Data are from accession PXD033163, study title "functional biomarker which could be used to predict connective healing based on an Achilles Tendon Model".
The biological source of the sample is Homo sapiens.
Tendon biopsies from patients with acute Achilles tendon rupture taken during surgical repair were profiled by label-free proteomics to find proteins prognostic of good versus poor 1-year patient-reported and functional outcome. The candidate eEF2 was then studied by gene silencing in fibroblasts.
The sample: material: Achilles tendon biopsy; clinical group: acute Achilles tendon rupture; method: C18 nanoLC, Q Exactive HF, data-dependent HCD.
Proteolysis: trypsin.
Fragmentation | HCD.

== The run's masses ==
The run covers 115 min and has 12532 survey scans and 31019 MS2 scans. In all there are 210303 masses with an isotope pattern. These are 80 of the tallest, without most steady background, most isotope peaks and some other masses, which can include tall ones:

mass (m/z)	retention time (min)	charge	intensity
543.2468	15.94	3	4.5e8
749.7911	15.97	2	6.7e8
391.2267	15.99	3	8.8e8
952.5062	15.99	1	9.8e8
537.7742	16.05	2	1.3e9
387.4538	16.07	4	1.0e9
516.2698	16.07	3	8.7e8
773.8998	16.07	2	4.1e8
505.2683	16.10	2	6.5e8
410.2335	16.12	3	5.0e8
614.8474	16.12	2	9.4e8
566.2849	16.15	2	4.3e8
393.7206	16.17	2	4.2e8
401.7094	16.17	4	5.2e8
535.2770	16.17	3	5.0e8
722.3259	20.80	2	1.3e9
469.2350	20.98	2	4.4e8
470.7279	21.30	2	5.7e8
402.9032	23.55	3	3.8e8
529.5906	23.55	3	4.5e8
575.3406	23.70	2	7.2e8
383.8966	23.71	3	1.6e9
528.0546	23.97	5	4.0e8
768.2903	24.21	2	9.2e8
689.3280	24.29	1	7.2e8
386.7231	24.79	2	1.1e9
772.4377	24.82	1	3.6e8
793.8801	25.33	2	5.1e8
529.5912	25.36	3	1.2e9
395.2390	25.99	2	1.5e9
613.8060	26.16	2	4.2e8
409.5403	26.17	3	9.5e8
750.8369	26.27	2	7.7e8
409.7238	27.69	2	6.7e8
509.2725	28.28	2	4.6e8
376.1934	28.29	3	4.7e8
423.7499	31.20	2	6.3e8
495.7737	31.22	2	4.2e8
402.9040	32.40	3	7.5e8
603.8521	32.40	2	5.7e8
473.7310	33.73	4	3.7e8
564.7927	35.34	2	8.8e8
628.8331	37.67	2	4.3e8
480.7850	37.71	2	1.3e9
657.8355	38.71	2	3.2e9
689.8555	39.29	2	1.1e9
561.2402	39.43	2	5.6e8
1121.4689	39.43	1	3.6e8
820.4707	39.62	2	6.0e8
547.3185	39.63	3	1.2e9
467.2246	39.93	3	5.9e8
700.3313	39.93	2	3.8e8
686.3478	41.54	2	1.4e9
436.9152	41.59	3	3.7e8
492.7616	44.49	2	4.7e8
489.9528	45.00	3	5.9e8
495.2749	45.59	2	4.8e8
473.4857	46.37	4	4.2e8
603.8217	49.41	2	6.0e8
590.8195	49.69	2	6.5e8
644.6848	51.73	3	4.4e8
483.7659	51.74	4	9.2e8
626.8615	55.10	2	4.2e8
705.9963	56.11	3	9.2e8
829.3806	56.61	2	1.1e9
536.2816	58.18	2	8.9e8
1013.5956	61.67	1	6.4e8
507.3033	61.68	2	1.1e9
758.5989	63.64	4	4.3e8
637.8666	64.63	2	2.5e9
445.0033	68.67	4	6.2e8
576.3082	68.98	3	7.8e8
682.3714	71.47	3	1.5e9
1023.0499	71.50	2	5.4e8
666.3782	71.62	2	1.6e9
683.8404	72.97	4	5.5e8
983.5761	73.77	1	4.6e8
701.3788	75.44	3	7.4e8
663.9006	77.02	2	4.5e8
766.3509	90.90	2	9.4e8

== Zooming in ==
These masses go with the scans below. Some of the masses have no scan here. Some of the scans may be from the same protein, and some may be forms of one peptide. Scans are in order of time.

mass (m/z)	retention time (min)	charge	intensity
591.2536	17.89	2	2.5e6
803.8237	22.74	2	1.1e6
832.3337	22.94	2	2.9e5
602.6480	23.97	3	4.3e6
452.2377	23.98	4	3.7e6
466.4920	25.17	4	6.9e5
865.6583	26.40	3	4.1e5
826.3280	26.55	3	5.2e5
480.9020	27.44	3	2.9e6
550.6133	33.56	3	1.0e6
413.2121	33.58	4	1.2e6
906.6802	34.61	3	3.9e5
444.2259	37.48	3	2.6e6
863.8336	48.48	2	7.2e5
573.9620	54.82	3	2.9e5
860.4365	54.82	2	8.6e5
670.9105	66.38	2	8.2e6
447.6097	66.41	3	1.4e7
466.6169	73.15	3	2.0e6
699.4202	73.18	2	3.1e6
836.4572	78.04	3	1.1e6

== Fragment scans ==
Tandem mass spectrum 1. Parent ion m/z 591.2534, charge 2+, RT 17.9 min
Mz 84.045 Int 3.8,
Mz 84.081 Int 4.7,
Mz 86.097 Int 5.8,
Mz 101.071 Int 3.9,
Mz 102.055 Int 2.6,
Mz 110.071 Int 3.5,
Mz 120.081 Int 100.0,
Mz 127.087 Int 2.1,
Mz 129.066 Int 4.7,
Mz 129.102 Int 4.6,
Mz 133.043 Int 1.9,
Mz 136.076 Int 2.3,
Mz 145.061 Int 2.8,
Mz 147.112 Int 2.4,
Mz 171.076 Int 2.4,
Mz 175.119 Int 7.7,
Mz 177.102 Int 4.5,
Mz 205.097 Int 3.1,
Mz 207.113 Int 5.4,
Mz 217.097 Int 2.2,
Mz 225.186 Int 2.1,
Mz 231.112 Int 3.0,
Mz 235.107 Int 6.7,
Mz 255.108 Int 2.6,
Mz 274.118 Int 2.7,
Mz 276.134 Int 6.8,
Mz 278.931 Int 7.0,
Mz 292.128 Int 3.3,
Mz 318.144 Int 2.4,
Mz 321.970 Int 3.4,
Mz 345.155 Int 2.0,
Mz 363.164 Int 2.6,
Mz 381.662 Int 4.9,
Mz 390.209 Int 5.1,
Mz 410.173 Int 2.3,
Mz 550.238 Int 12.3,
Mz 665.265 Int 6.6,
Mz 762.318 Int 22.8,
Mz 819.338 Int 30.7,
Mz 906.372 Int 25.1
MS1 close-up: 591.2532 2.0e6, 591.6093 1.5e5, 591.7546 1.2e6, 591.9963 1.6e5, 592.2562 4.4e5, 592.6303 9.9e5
Possible sequences:
1. AGFSGPDC(cam)SQR (prob. 99%)
Peak assignments: 120.081 [immonium F] | 819.338 [y7+] | 906.372 [y8+] | 762.318 [y6+] | 550.238 [y4+] | 175.119 [y1+] | 276.134 [b3+] | 235.107 [int(FS)] | 665.265 [y5+] | 207.113 [int(FS-CO)] | 390.209 [y3+] | 381.662 [y6++] | 129.066 [b2+] | 177.102 [int(GF-CO)] | 101.071 [a2+] | 84.045 [immonium Q-NH3] | 292.128 [int(GFS)] | 205.097 [int(GF)] | 145.061 [int(SG)] | 274.118 [int(GFS-H2O)] | 363.164 [b4+] | 410.173 [y7++] | 217.097 [int(FS-H2O)] | 345.155 [b4-H2O+] | 133.043 [immonium C(cam)]

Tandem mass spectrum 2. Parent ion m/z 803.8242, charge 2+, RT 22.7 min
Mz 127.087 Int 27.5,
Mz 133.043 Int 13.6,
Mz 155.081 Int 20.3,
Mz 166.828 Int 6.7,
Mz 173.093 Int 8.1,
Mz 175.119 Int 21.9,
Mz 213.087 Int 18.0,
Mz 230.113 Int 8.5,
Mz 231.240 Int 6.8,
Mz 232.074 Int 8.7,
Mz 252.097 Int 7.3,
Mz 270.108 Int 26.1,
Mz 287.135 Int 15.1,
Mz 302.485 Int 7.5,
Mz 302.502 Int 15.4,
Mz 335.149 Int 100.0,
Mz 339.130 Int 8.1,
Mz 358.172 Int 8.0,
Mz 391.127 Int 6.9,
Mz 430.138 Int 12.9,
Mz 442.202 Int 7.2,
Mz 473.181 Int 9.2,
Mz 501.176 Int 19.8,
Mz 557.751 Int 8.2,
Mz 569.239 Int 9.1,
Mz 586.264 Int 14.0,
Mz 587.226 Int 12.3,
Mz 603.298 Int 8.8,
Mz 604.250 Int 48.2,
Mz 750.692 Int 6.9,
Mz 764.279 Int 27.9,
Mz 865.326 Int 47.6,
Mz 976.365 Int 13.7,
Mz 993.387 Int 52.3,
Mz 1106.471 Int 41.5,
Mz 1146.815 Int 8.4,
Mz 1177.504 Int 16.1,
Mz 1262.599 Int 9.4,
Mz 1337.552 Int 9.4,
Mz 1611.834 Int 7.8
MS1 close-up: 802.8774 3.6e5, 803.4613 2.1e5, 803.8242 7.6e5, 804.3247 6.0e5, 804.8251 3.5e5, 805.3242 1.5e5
Possible sequences:
1. GPDC(cam)AIQTC(cam)PGDC(cam)R (prob. 99%)
Peak assignments: 335.149 [y2+] | 993.387 [y8+] | 604.250 [y5+] | 865.326 [y7+] | 1106.471 [y9+] | 764.279 [y6+] | 127.087 [a2+] | 270.108 [b3+] | 175.119 [y1+] | 155.081 [b2+] | 501.176 [b5+] | 213.087 [int(PD)] | 1177.504 [y10+] | 976.365 [y8-NH3+] | 133.043 [immonium C(cam)] | 430.138 [b4+] | 587.226 [y5-NH3+] | 473.181 [a5+] | 232.074 [int(C(cam)A)] | 230.113 [int(QT)] | 252.097 [b3-H2O+]

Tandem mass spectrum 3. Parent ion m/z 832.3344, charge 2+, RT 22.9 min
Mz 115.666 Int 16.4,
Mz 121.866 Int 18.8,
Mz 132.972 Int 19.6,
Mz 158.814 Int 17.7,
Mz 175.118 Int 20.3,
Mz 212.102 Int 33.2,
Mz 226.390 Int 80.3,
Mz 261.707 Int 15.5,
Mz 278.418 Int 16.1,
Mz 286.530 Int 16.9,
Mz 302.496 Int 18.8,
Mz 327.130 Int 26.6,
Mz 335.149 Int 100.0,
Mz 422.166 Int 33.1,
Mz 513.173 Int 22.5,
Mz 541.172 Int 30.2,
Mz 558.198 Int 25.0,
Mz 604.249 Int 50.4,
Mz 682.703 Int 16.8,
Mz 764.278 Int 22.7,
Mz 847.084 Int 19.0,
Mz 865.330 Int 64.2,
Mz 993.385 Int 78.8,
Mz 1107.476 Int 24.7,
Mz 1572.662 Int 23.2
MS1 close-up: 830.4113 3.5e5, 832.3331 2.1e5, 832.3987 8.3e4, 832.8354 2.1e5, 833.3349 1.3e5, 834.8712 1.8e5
Against scan 2, this peptide measures about 57.02 Da heavier. The peaks in common include that scan's y1+, y2+, y5+, y6+, y7+ and y8+. Moved by the same mass: scan 2's b2+ to 212.102, b3+ to 327.130, b5+ to 558.198.
Possible sequences:
1. (cam)-GPDC(cam)AIQTC(cam)PGDC(cam)R (prob. 65%)
Peak assignments: 335.149 [y2+] | 993.385 [y8+] | 865.330 [y7+] | 604.249 [y5+] | 212.102 [b2+] | 327.130 [b3+] | 558.198 [b5+] | 764.278 [y6+] | 175.118 [y1+]

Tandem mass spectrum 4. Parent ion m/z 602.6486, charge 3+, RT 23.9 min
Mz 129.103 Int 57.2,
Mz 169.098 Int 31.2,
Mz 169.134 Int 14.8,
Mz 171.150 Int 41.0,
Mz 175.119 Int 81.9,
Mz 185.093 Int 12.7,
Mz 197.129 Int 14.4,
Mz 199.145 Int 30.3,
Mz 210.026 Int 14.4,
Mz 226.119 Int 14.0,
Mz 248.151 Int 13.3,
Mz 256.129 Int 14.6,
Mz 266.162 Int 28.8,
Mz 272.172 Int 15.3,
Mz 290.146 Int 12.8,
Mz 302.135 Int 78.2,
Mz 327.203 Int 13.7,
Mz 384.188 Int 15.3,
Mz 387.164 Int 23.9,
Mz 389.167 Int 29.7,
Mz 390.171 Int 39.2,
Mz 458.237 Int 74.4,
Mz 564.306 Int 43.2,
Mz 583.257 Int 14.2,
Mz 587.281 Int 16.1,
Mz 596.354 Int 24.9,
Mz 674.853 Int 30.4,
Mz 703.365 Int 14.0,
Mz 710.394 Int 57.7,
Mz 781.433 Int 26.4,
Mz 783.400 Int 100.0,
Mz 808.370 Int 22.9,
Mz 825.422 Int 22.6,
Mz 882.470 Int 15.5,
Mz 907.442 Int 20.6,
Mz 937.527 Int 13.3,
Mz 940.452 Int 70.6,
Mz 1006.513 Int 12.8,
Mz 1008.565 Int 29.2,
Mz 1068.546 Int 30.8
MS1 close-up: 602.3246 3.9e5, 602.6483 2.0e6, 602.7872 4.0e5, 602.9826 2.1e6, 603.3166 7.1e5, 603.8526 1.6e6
Possible sequences:
1. DRDGRPQVVPVEGPER (prob. 90%)
Peak assignments: 783.400 [y7+] | 175.119 [y1+] | 458.237 [y4+] | 710.394 [y13++] | 564.306 [y15+++] | 171.150 [int(VV-CO)] | 674.853 [b12++] | 199.145 [int(VV)] | 387.164 [b3+] | 808.370 [b7-NH3+] | 907.442 [b8-NH3+] | 587.281 [y5+] | 882.470 [y8+] | 384.188 [y3-NH3+] | 169.134 [int(VP-CO)] | 197.129 [int(VP)] | 583.257 [b5-NH3+] | 703.365 [b13++] | 226.119 [int(PQ)] | 327.203 [int(QVV)] | 1006.513 [b9-NH3+]

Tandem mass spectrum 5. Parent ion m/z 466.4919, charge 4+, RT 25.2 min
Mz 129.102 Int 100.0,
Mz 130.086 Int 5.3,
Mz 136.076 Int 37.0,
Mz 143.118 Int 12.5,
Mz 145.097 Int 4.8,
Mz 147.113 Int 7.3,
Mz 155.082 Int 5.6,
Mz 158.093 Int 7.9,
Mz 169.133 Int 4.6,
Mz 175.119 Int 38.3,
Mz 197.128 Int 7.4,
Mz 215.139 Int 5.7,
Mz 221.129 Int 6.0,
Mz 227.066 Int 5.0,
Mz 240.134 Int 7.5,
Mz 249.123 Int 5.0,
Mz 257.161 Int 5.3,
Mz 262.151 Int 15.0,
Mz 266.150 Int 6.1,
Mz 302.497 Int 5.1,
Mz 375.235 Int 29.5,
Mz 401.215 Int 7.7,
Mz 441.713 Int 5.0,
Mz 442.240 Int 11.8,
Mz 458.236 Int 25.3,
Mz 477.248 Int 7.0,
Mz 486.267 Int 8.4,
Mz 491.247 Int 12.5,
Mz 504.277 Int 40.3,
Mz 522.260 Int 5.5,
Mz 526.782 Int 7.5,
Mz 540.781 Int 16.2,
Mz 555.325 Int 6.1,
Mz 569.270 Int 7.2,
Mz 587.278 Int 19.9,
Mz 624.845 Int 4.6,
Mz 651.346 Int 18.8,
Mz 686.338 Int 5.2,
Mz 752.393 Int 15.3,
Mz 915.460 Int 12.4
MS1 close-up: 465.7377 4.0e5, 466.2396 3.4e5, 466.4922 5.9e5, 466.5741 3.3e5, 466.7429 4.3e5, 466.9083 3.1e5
Relative to scan 4, this peptide measures about 57.01 Da heavier. Recurring here: that scan's y1+, y4+ and y5+.
Possible sequences:
1. (cam)-DRDGRPQVVPVEGPER (prob. 60%)
Peak assignments: 175.119 [y1+] | 458.236 [y4+] | 587.278 [y5+] | 540.781 [b9++] | 491.247 [b8++] | 158.093 [y1-NH3+] | 401.215 [y3+] | 569.270 [y5-H2O+] | 441.713 [b7++]

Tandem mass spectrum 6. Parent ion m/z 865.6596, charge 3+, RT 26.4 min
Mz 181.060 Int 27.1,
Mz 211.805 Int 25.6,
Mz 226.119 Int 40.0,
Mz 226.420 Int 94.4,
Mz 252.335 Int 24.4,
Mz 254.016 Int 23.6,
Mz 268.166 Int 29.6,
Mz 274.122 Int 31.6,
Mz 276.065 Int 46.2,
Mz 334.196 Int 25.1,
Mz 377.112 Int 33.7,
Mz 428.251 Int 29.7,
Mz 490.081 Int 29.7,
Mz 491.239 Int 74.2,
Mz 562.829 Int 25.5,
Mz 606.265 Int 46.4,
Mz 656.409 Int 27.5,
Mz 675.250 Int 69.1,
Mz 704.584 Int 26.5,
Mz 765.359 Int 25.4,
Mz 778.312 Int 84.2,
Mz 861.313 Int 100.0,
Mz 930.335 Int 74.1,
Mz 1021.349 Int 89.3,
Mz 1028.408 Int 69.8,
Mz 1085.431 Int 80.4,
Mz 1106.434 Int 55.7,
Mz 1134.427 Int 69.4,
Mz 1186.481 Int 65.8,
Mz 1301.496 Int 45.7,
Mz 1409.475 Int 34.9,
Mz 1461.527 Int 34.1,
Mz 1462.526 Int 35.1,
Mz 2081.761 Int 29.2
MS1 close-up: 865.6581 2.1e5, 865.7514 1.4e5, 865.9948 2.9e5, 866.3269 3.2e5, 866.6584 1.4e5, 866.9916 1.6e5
Possible sequences:
1. (cam)-GRC(cam)EDGEC(cam)IC(cam)DTGYSGDDC(cam)GVR (prob. 50%)
2. GRC(cam)E(cam)DGEC(cam)IC(cam)DTGYSGDDC(cam)GVR (prob. 5%)
3. GRC(cam)ED(cam)GEC(cam)IC(cam)DTGYSGDDC(cam)GVR (prob. 5%)
The peaks do not settle the modification site.
Peak assignments (first sequence): 861.313 [b7+] | 1021.349 [b8+] | 778.312 [y7+] | 1085.431 [y10+] | 491.239 [y4+] | 1028.408 [y9+] | 1134.427 [b9+] | 675.250 [b5+] | 1186.481 [y11+] | 1106.434 [a9+] | 606.265 [y5+] | 276.065 [int(C(cam)D)] | 1301.496 [y12+] | 1462.526 [y13+ M+1] | 1409.475 [b11+] | 1461.527 [y13+] | 377.112 [int(C(cam)DT)] | 274.122 [int(C(cam)I)]

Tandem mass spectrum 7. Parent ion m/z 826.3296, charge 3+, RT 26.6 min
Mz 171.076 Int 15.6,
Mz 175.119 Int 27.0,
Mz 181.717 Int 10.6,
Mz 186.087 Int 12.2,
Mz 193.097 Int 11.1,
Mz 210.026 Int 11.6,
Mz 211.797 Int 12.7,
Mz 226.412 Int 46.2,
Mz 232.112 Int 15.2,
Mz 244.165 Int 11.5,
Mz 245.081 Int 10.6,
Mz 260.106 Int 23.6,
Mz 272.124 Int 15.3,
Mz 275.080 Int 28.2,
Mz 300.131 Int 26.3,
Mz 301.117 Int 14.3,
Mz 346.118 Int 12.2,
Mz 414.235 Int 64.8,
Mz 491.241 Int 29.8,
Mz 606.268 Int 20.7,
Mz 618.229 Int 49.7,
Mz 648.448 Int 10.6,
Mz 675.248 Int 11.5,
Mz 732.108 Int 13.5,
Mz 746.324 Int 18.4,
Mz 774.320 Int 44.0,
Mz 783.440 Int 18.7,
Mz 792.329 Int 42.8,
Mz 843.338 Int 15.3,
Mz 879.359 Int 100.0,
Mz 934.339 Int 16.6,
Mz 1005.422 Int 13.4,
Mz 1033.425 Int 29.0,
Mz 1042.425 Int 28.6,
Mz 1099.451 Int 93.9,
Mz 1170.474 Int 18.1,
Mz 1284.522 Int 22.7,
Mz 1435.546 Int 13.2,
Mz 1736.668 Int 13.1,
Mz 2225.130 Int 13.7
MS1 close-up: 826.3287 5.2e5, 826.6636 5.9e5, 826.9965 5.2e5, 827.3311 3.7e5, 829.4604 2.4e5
Possible sequences:
1. GRC(cam)EN(deam)GVC(cam)VC(cam)NAGYSGEDC(cam)GVR (prob. 95%)
Peak assignments: 879.359 [y8+] | 1099.451 [y10+] | 618.229 [b5+] | 774.320 [b7+] | 792.329 [y7+] | 491.241 [y4+] | 1033.425 [b9+] | 1042.425 [y9+] | 275.080 [int(C(cam)N)] | 175.119 [y1+] | 260.106 [int(VC(cam))] | 1284.522 [y12+] | 606.268 [y5+] | 746.324 [a7+] | 1170.474 [y11+] | 934.339 [b8+] | 843.338 [b15++] | 272.124 [int(N(deam)GV)] | 232.112 [int(VC(cam)-CO)] | 1005.422 [a9+] | 1435.546 [b13+] | 346.118 [int(C(cam)NA)] | 186.087 [int(NA)] | 675.248 [b6+]

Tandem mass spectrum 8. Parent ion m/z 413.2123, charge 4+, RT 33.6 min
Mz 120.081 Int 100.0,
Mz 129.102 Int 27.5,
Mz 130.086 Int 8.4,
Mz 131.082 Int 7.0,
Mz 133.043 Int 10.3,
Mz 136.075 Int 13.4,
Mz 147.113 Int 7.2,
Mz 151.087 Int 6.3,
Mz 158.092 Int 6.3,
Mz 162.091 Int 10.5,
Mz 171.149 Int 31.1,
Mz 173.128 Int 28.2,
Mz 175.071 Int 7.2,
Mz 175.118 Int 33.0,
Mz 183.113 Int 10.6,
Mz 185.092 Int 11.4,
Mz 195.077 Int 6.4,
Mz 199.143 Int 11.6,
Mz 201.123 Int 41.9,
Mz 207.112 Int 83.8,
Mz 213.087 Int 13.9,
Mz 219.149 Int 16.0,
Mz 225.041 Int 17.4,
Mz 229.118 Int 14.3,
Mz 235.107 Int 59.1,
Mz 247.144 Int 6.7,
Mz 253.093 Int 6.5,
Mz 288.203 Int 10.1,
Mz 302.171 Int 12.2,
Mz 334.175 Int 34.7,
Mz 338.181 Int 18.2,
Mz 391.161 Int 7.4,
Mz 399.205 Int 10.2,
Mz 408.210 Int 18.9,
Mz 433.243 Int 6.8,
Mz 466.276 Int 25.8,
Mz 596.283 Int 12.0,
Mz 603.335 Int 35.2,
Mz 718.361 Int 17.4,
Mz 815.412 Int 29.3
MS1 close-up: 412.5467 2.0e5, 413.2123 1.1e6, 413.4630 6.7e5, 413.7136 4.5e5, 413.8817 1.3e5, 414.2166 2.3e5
Possible sequences:
1. SFVVSSLDPDHKYR (prob. 99%)
Peak assignments: 120.081 [immonium F] | 207.112 [a2+] | 235.107 [b2+] | 201.123 [int(SL)] | 603.335 [y4+] | 334.175 [b3+] | 175.118 [y1+] | 171.149 [int(VV-CO)] | 815.412 [y6+] | 173.128 [int(SL-CO)] | 466.276 [y3+] | 408.210 [y6++] | 338.181 [y2+] | 718.361 [y5+] | 219.149 [int(FV-CO)] | 229.118 [int(LD)] | 213.087 [int(DP)] | 136.075 [immonium Y] | 302.171 [y4++] | 199.143 [int(VV)] | 185.092 [int(DP-CO)] | 183.113 [int(SL-H2O)] | 399.205 [y6-H2O++] | 175.071 [int(SS)] | 433.243 [b4+] | 247.144 [int(FV)] | 253.093 [int(DH)] | 158.092 [y1-NH3+]

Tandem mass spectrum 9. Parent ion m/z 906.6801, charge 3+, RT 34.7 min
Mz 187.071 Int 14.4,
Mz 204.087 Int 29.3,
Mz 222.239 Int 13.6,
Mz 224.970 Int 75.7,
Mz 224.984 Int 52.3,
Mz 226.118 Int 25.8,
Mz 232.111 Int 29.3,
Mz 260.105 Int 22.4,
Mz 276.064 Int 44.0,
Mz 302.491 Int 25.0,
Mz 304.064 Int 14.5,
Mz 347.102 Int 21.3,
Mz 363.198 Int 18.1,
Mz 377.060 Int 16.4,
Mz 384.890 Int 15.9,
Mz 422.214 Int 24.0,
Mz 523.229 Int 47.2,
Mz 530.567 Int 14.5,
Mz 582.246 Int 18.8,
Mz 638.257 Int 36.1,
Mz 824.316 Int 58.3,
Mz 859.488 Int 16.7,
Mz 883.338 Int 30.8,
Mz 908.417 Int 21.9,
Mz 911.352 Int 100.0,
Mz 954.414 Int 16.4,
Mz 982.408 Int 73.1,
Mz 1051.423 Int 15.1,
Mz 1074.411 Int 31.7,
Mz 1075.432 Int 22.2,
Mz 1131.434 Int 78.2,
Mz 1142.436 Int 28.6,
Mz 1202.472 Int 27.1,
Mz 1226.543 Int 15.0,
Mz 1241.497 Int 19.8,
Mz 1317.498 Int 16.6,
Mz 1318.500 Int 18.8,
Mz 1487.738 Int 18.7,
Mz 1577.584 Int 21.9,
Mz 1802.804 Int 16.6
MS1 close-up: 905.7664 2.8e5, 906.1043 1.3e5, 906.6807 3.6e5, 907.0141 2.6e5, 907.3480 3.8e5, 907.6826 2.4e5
Possible sequences:
1. (cam)-GHGLC(cam)EDGVC(cam)VC(cam)DAGYSGEDC(cam)STR (prob. 55%)
2. GH(cam)GLC(cam)EDGVC(cam)VC(cam)DAGYSGEDC(cam)STR (prob. 15%)
The peaks do not settle the modification site.
Peak assignments (first sequence): 911.352 [y8+] | 1131.434 [y10+] | 982.408 [b9+] | 824.316 [y7+] | 523.229 [y4+] | 276.064 [int(C(cam)D)] | 638.257 [y5+] | 1074.411 [y9+] | 883.338 [b8+] | 232.111 [int(VC(cam)-CO)] | 1142.436 [b10+] | 1202.472 [y11+] | 422.214 [b4+] | 260.105 [int(VC(cam))] | 347.102 [int(C(cam)DA)] | 1241.497 [b11+] | 1318.500 [y12+ M+1] | 582.246 [b5+] | 363.198 [y3+] | 1317.498 [y12+] | 954.414 [a9+] | 187.071 [int(DA)]

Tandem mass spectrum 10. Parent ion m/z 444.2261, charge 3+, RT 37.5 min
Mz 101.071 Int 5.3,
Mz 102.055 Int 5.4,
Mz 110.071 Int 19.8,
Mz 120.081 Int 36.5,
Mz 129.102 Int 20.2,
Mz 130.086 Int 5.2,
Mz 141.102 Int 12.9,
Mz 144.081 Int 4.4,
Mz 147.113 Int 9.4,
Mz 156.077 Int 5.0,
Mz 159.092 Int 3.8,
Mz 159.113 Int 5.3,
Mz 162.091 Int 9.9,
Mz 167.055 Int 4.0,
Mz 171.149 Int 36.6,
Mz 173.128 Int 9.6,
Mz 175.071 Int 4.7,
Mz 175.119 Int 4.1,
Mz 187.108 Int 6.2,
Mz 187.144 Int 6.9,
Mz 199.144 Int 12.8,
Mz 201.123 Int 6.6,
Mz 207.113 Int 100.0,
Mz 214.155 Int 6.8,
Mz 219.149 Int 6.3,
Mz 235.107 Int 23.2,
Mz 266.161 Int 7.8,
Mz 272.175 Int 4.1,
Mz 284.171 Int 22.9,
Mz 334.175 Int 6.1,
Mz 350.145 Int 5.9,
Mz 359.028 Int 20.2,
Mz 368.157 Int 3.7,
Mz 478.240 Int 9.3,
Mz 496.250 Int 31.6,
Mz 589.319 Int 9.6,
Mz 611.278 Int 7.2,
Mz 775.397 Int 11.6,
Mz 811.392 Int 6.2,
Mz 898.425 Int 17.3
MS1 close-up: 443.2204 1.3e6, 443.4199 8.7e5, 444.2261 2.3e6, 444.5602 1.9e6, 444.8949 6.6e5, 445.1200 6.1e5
Compared with scan 8, the neutral mass is about 319.16 Da lighter. The peaks in common include scan 8's b2+ and b3+. Shifted by that mass: that scan's y3+ to 147.113 (y1+ here), y4+ to 284.171 (y2+ here), y6+ to 496.250 (y4+ here).
Possible sequences:
1. SFVVSSLDPDHK (prob. 99%)
Peak assignments: 207.113 [a2+] | 171.149 [int(VV-CO)] | 120.081 [immonium F] | 496.250 [y4+] | 235.107 [b2+] | 284.171 [y2+] | 129.102 [y1-H2O+] | 110.071 [immonium H] | 898.425 [y8+] | 199.144 [int(VV)] | 173.128 [int(SL-CO)] | 147.113 [y1+] | 478.240 [y4-H2O+] | 266.161 [y2-H2O+] | 611.278 [y5+] | 201.123 [int(SL)] | 811.392 [y7+] | 187.108 [int(VS)] | 334.175 [b3+] | 350.145 [int(PDH)] | 159.113 [int(VS-CO)] | 130.086 [y1-NH3+] | 175.071 [int(SS)]

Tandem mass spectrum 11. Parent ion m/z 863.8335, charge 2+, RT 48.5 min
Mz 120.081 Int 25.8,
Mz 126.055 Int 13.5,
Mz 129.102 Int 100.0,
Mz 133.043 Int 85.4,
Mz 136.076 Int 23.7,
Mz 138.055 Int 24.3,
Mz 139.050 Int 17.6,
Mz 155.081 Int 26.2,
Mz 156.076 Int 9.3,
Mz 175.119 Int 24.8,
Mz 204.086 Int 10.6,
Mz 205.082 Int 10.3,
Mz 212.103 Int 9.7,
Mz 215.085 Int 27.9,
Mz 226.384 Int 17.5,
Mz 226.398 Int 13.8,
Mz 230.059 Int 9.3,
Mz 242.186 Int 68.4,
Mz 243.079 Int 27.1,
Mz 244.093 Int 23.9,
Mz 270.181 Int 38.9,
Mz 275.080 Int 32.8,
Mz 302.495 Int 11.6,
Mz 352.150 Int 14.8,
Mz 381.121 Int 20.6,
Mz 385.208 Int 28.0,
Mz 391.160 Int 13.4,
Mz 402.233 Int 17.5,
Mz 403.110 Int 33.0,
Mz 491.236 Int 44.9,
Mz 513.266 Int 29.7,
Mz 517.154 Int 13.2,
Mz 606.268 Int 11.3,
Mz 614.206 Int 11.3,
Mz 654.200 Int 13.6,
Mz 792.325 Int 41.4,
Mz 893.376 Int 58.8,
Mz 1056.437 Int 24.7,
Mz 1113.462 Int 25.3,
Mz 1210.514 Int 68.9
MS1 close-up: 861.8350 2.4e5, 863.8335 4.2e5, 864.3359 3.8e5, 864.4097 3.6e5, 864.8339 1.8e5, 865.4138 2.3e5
Possible sequences:
1. C(pyrocam)VC(cam)NPGYTGEDC(cam)GVR (prob. 75%)
Peak assignments: 133.043 [immonium C(cam)] | 1210.514 [y11+] | 893.376 [y8+] | 491.236 [y4+] | 792.325 [y7+] | 403.110 [b3+] | 275.080 [int(C(cam)N)] | 215.085 [a2+] | 243.079 [b2+] | 155.081 [int(PG)] | 1113.462 [y10+] | 175.119 [y1+] | 1056.437 [y9+] | 136.076 [immonium Y] | 654.200 [b6-NH3+] | 517.154 [b4+] | 614.206 [b5+] | 606.268 [y5+] | 212.103 [int(NP)]

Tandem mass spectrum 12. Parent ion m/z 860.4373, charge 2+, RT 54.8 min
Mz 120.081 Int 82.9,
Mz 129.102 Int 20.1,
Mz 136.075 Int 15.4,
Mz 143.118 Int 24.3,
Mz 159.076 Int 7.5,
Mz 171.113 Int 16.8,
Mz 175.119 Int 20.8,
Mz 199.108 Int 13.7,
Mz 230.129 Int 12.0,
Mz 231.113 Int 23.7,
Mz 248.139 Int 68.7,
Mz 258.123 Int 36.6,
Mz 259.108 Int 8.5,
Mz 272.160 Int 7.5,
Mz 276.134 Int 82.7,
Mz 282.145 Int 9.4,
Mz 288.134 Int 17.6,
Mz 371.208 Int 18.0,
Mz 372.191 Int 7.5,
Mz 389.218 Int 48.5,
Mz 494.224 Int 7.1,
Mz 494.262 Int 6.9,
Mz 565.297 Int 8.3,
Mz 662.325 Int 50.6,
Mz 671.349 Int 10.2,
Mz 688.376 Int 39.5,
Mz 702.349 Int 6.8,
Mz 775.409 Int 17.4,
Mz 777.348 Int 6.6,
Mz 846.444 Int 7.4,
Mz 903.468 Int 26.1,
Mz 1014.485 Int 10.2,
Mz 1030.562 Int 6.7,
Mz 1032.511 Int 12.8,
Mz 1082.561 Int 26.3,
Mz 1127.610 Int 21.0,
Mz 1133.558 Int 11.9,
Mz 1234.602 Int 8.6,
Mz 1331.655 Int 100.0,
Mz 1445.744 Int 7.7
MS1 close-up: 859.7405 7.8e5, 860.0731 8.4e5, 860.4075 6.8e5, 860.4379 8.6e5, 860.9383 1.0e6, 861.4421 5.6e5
Possible sequences:
1. QFIPTTEGASPPFTAR (prob. 99%)
Peak assignments: 1331.655 [y13+] | 120.081 [immonium F] | 276.134 [b2+] | 248.139 [a2+] | 389.218 [b3+] | 258.123 [b2-H2O+] | 903.468 [y9+] | 175.119 [y1+] | 371.208 [b3-H2O+] | 775.409 [y7+] | 171.113 [int(PT-CO)] | 199.108 [int(PT)] | 1133.558 [y11+] | 1014.485 [b10-H2O+] | 282.145 [int(SPP)] | 1234.602 [y12+] | 259.108 [b2-NH3+] | 372.191 [b3-NH3+] | 159.076 [int(AS)] | 846.444 [y8+]

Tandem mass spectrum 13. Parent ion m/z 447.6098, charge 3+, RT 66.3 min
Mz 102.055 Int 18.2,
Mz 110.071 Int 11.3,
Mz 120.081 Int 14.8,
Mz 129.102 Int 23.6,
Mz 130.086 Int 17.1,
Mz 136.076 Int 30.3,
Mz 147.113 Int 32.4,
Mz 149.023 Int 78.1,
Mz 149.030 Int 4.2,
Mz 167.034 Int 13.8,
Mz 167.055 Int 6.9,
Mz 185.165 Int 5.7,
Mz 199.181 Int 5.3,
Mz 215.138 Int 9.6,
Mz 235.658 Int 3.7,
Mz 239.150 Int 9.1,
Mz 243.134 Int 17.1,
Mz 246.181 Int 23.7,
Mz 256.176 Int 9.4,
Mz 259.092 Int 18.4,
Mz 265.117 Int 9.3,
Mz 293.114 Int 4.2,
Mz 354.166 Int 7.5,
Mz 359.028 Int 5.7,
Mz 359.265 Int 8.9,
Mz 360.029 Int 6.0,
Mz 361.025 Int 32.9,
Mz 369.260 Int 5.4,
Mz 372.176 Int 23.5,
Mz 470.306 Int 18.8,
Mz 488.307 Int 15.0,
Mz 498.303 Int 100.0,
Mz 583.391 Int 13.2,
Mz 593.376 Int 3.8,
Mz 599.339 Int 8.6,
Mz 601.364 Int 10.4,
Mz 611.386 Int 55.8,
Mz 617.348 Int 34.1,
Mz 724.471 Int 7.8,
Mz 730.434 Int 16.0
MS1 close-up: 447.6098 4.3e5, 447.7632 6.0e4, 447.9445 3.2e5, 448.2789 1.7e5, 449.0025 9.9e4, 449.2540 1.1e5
Possible sequences:
1. VRLEILEELVK (prob. 99%)
Peak assignments: 498.303 [b4+] | 611.386 [b5+] | 617.348 [y5+] | 147.113 [y1+] | 246.181 [y2+] | 129.102 [y1-H2O+] | 372.176 [int(LEE)] | 470.306 [a4+] | 259.092 [int(EE)] | 102.055 [immonium E] | 130.086 [y1-NH3+] | 243.134 [int(LE)] | 730.434 [y6+] | 488.307 [y4+] | 120.081 [b2-NH3++] | 583.391 [a5+] | 215.138 [int(LE-CO)] | 256.176 [b2+] | 239.150 [b2-NH3+] | 359.265 [y3+] | 599.339 [y5-H2O+] | 724.471 [b6+] | 354.166 [int(LEE-H2O)] | 369.260 [b3+] | 593.376 [b5-H2O+]

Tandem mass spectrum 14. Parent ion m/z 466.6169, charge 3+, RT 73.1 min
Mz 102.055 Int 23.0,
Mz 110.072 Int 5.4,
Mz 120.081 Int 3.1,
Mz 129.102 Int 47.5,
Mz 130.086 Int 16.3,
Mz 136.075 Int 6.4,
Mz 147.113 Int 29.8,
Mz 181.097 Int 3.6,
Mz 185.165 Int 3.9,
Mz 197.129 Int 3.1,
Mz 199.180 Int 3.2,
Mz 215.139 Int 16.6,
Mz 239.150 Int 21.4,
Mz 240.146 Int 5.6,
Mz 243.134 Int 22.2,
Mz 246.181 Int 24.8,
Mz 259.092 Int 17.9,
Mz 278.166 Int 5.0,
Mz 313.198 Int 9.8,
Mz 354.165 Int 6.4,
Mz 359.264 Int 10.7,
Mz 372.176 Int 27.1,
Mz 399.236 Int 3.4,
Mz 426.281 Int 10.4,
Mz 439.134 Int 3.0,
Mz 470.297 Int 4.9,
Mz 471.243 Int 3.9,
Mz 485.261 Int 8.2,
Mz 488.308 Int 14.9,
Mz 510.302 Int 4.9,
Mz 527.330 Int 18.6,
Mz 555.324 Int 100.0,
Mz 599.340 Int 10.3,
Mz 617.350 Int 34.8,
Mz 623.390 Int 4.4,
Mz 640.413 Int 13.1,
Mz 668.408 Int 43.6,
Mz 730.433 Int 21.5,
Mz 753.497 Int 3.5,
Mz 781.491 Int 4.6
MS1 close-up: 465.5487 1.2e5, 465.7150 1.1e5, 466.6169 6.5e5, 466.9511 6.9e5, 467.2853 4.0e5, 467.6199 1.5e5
Compared with scan 13, this peptide measures about 57.02 Da heavier. Recurring here: scan 13's y1+, y2+, y3+, y4+, y5+ and y6+. Moved by the same mass: scan 13's b2+ to 313.198, b3+ to 426.281, b4+ to 555.324, b5+ to 668.408, b6+ to 781.491.
Possible sequences:
1. (cam)-VRLEILEELVK (prob. 75%)
Peak assignments: 555.324 [b4+] | 129.102 [a1+] | 668.408 [b5+] | 617.350 [y5+] | 147.113 [y1+] | 372.176 [int(LEE)] | 246.181 [y2+] | 102.055 [immonium E] | 243.134 [int(LE)] | 730.433 [y6+] | 527.330 [a4+] | 259.092 [int(EE)] | 215.139 [int(LE-CO)] | 130.086 [y1-NH3+] | 488.308 [y4+] | 640.413 [a5+] | 359.264 [y3+] | 426.281 [b3+] | 599.340 [y5-H2O+] | 313.198 [b2+] | 485.261 [int(EILE)] | 354.165 [int(LEE-H2O)] | 278.166 [b4++] | 470.297 [y4-H2O+] | 781.491 [b6+] | 471.243 [int(EELV)] | 753.497 [a6+] | 399.236 [int(RLE)]

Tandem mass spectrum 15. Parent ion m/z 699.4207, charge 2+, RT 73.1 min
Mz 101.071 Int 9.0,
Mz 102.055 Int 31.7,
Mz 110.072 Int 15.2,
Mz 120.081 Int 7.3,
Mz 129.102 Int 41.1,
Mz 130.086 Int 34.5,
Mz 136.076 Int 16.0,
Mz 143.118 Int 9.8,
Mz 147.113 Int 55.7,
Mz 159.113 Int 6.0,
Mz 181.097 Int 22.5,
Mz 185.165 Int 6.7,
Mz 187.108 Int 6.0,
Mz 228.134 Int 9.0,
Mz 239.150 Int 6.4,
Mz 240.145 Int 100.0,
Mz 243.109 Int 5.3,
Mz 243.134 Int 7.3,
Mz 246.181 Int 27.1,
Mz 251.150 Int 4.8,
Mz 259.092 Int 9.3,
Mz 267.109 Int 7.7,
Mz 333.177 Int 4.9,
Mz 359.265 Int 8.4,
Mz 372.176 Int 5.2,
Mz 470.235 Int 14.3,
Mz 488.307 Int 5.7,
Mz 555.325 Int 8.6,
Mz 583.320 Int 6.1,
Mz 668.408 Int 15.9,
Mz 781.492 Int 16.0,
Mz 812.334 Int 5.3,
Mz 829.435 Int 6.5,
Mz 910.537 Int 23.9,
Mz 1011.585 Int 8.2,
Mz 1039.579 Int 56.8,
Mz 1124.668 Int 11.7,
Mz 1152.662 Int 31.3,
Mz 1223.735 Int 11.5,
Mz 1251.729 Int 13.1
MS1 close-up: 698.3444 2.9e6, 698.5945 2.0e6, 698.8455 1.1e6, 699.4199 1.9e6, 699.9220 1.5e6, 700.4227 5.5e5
Against scan 13, this peptide measures about 57.02 Da heavier. The peaks in common include scan 13's y1+, y2+, y3+ and y4+. Shifted by that mass: scan 13's b4+ to 555.325, b5+ to 668.408, b6+ to 781.492.
Possible sequences:
1. VRLE(cam)ILEELVK (prob. 55%)
2. (cam)-VRLEILEELVK (prob. 5%)
The peaks do not settle the modification site.
Peak assignments (first sequence): 1039.579 [b8+] | 147.113 [y1+] | 129.102 [y1-H2O+] | 130.086 [y1-NH3+] | 102.055 [immonium E] | 1152.662 [b9+] | 246.181 [y2+] | 910.537 [b7+] | 781.492 [b6+] | 668.408 [b5+] | 1251.729 [b10+] | 1124.668 [a9+] | 1223.735 [a10+] | 259.092 [int(EE)] | 555.325 [b4+] | 359.265 [y3+] | 1011.585 [a8+] | 243.134 [int(LE)] | 239.150 [b2-NH3+] | 488.307 [y4+] | 372.176 [int(LEE)]

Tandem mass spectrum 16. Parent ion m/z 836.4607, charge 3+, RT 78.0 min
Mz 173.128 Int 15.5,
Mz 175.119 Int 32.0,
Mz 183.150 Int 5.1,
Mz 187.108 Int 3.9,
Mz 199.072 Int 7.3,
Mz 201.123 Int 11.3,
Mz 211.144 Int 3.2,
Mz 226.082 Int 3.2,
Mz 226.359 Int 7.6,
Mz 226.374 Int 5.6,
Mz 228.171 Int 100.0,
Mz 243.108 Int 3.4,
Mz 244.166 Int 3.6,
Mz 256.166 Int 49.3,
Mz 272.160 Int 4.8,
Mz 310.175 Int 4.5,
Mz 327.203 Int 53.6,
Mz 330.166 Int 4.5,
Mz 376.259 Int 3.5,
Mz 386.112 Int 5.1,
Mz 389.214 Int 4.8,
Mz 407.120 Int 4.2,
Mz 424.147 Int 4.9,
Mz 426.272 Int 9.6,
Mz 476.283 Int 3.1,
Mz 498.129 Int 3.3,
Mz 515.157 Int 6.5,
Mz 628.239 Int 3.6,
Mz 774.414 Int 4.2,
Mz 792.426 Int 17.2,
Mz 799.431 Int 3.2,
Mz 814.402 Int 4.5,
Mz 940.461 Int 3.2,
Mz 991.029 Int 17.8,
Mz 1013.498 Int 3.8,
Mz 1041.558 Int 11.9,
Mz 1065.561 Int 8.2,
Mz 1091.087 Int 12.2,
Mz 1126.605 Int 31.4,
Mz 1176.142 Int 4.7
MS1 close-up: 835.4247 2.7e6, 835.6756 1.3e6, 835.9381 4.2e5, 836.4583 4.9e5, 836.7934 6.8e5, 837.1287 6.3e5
Possible sequences:
1. (cam)-VVAVTPTTLELGWLRPQAEVDR (prob. 40%)
Peak assignments: 228.171 [a2+] | 327.203 [b3+] | 256.166 [b2+] | 175.119 [y1+] | 1126.605 [y20++] | 991.029 [y17++] | 173.128 [int(VT-CO)] | 1091.087 [y19++] | 1041.558 [y18++] | 201.123 [int(VT)] | 426.272 [b4+] | 272.160 [int(AVT)] | 389.214 [y3+] | 1176.142 [y21++] | 814.402 [y7+]

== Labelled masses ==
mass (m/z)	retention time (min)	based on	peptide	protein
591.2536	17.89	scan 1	AGFSGPDC(cam)SQR	TNXB
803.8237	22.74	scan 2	GPDC(cam)AIQTC(cam)PGDC(cam)R	TNXB
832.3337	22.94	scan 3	(cam)-GPDC(cam)AIQTC(cam)PGDC(cam)R (uncertain)	TNXB, if the peptide is right
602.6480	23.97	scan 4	DRDGRPQVVPVEGPER	TNXB
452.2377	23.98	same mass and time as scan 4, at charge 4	DRDGRPQVVPVEGPER	TNXB
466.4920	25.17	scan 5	(cam)-DRDGRPQVVPVEGPER (uncertain)	TNXB, if the peptide is right
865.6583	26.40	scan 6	(cam)-GRC(cam)EDGEC(cam)IC(cam)DTGYSGDDC(cam)GVR (uncertain)	TNXB, if the peptide is right
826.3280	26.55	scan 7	GRC(cam)EN(deam)GVC(cam)VC(cam)NAGYSGEDC(cam)GVR	TNXB
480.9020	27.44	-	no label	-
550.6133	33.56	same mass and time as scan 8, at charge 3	SFVVSSLDPDHKYR	TNXB
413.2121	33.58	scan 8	SFVVSSLDPDHKYR	TNXB
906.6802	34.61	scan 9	(cam)-GHGLC(cam)EDGVC(cam)VC(cam)DAGYSGEDC(cam)STR (uncertain)	TNXB, if the peptide is right
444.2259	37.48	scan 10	SFVVSSLDPDHK	TNXB
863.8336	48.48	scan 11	C(pyrocam)VC(cam)NPGYTGEDC(cam)GVR (uncertain)	TNXB, if the peptide is right
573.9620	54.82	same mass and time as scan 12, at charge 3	QFIPTTEGASPPFTAR	TNXB
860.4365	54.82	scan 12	QFIPTTEGASPPFTAR	TNXB
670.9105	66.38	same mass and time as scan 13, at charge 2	VRLEILEELVK	TNXB
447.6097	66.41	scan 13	VRLEILEELVK	TNXB
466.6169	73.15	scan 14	(cam)-VRLEILEELVK (uncertain)	TNXB, if the peptide is right
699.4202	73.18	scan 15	VRLE(cam)ILEELVK (uncertain)	TNXB, if the peptide is right
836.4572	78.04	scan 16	(cam)-VVAVTPTTLELGWLRPQAEVDR (only a guess)	TNXB, if the peptide is right

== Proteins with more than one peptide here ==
- Scans 1, 2, 4, 7, 8, 10, 12 and 13: 8 peptides of Tenascin-X (TNXB, P22105). These scans cover residues 105-115, 237-247, 443-464, 711-724, 782-797 and 1195-1224 of its 4244 residues. Scans 3, 5, 6, 9, 11, 14, 15 and 16 may belong here too.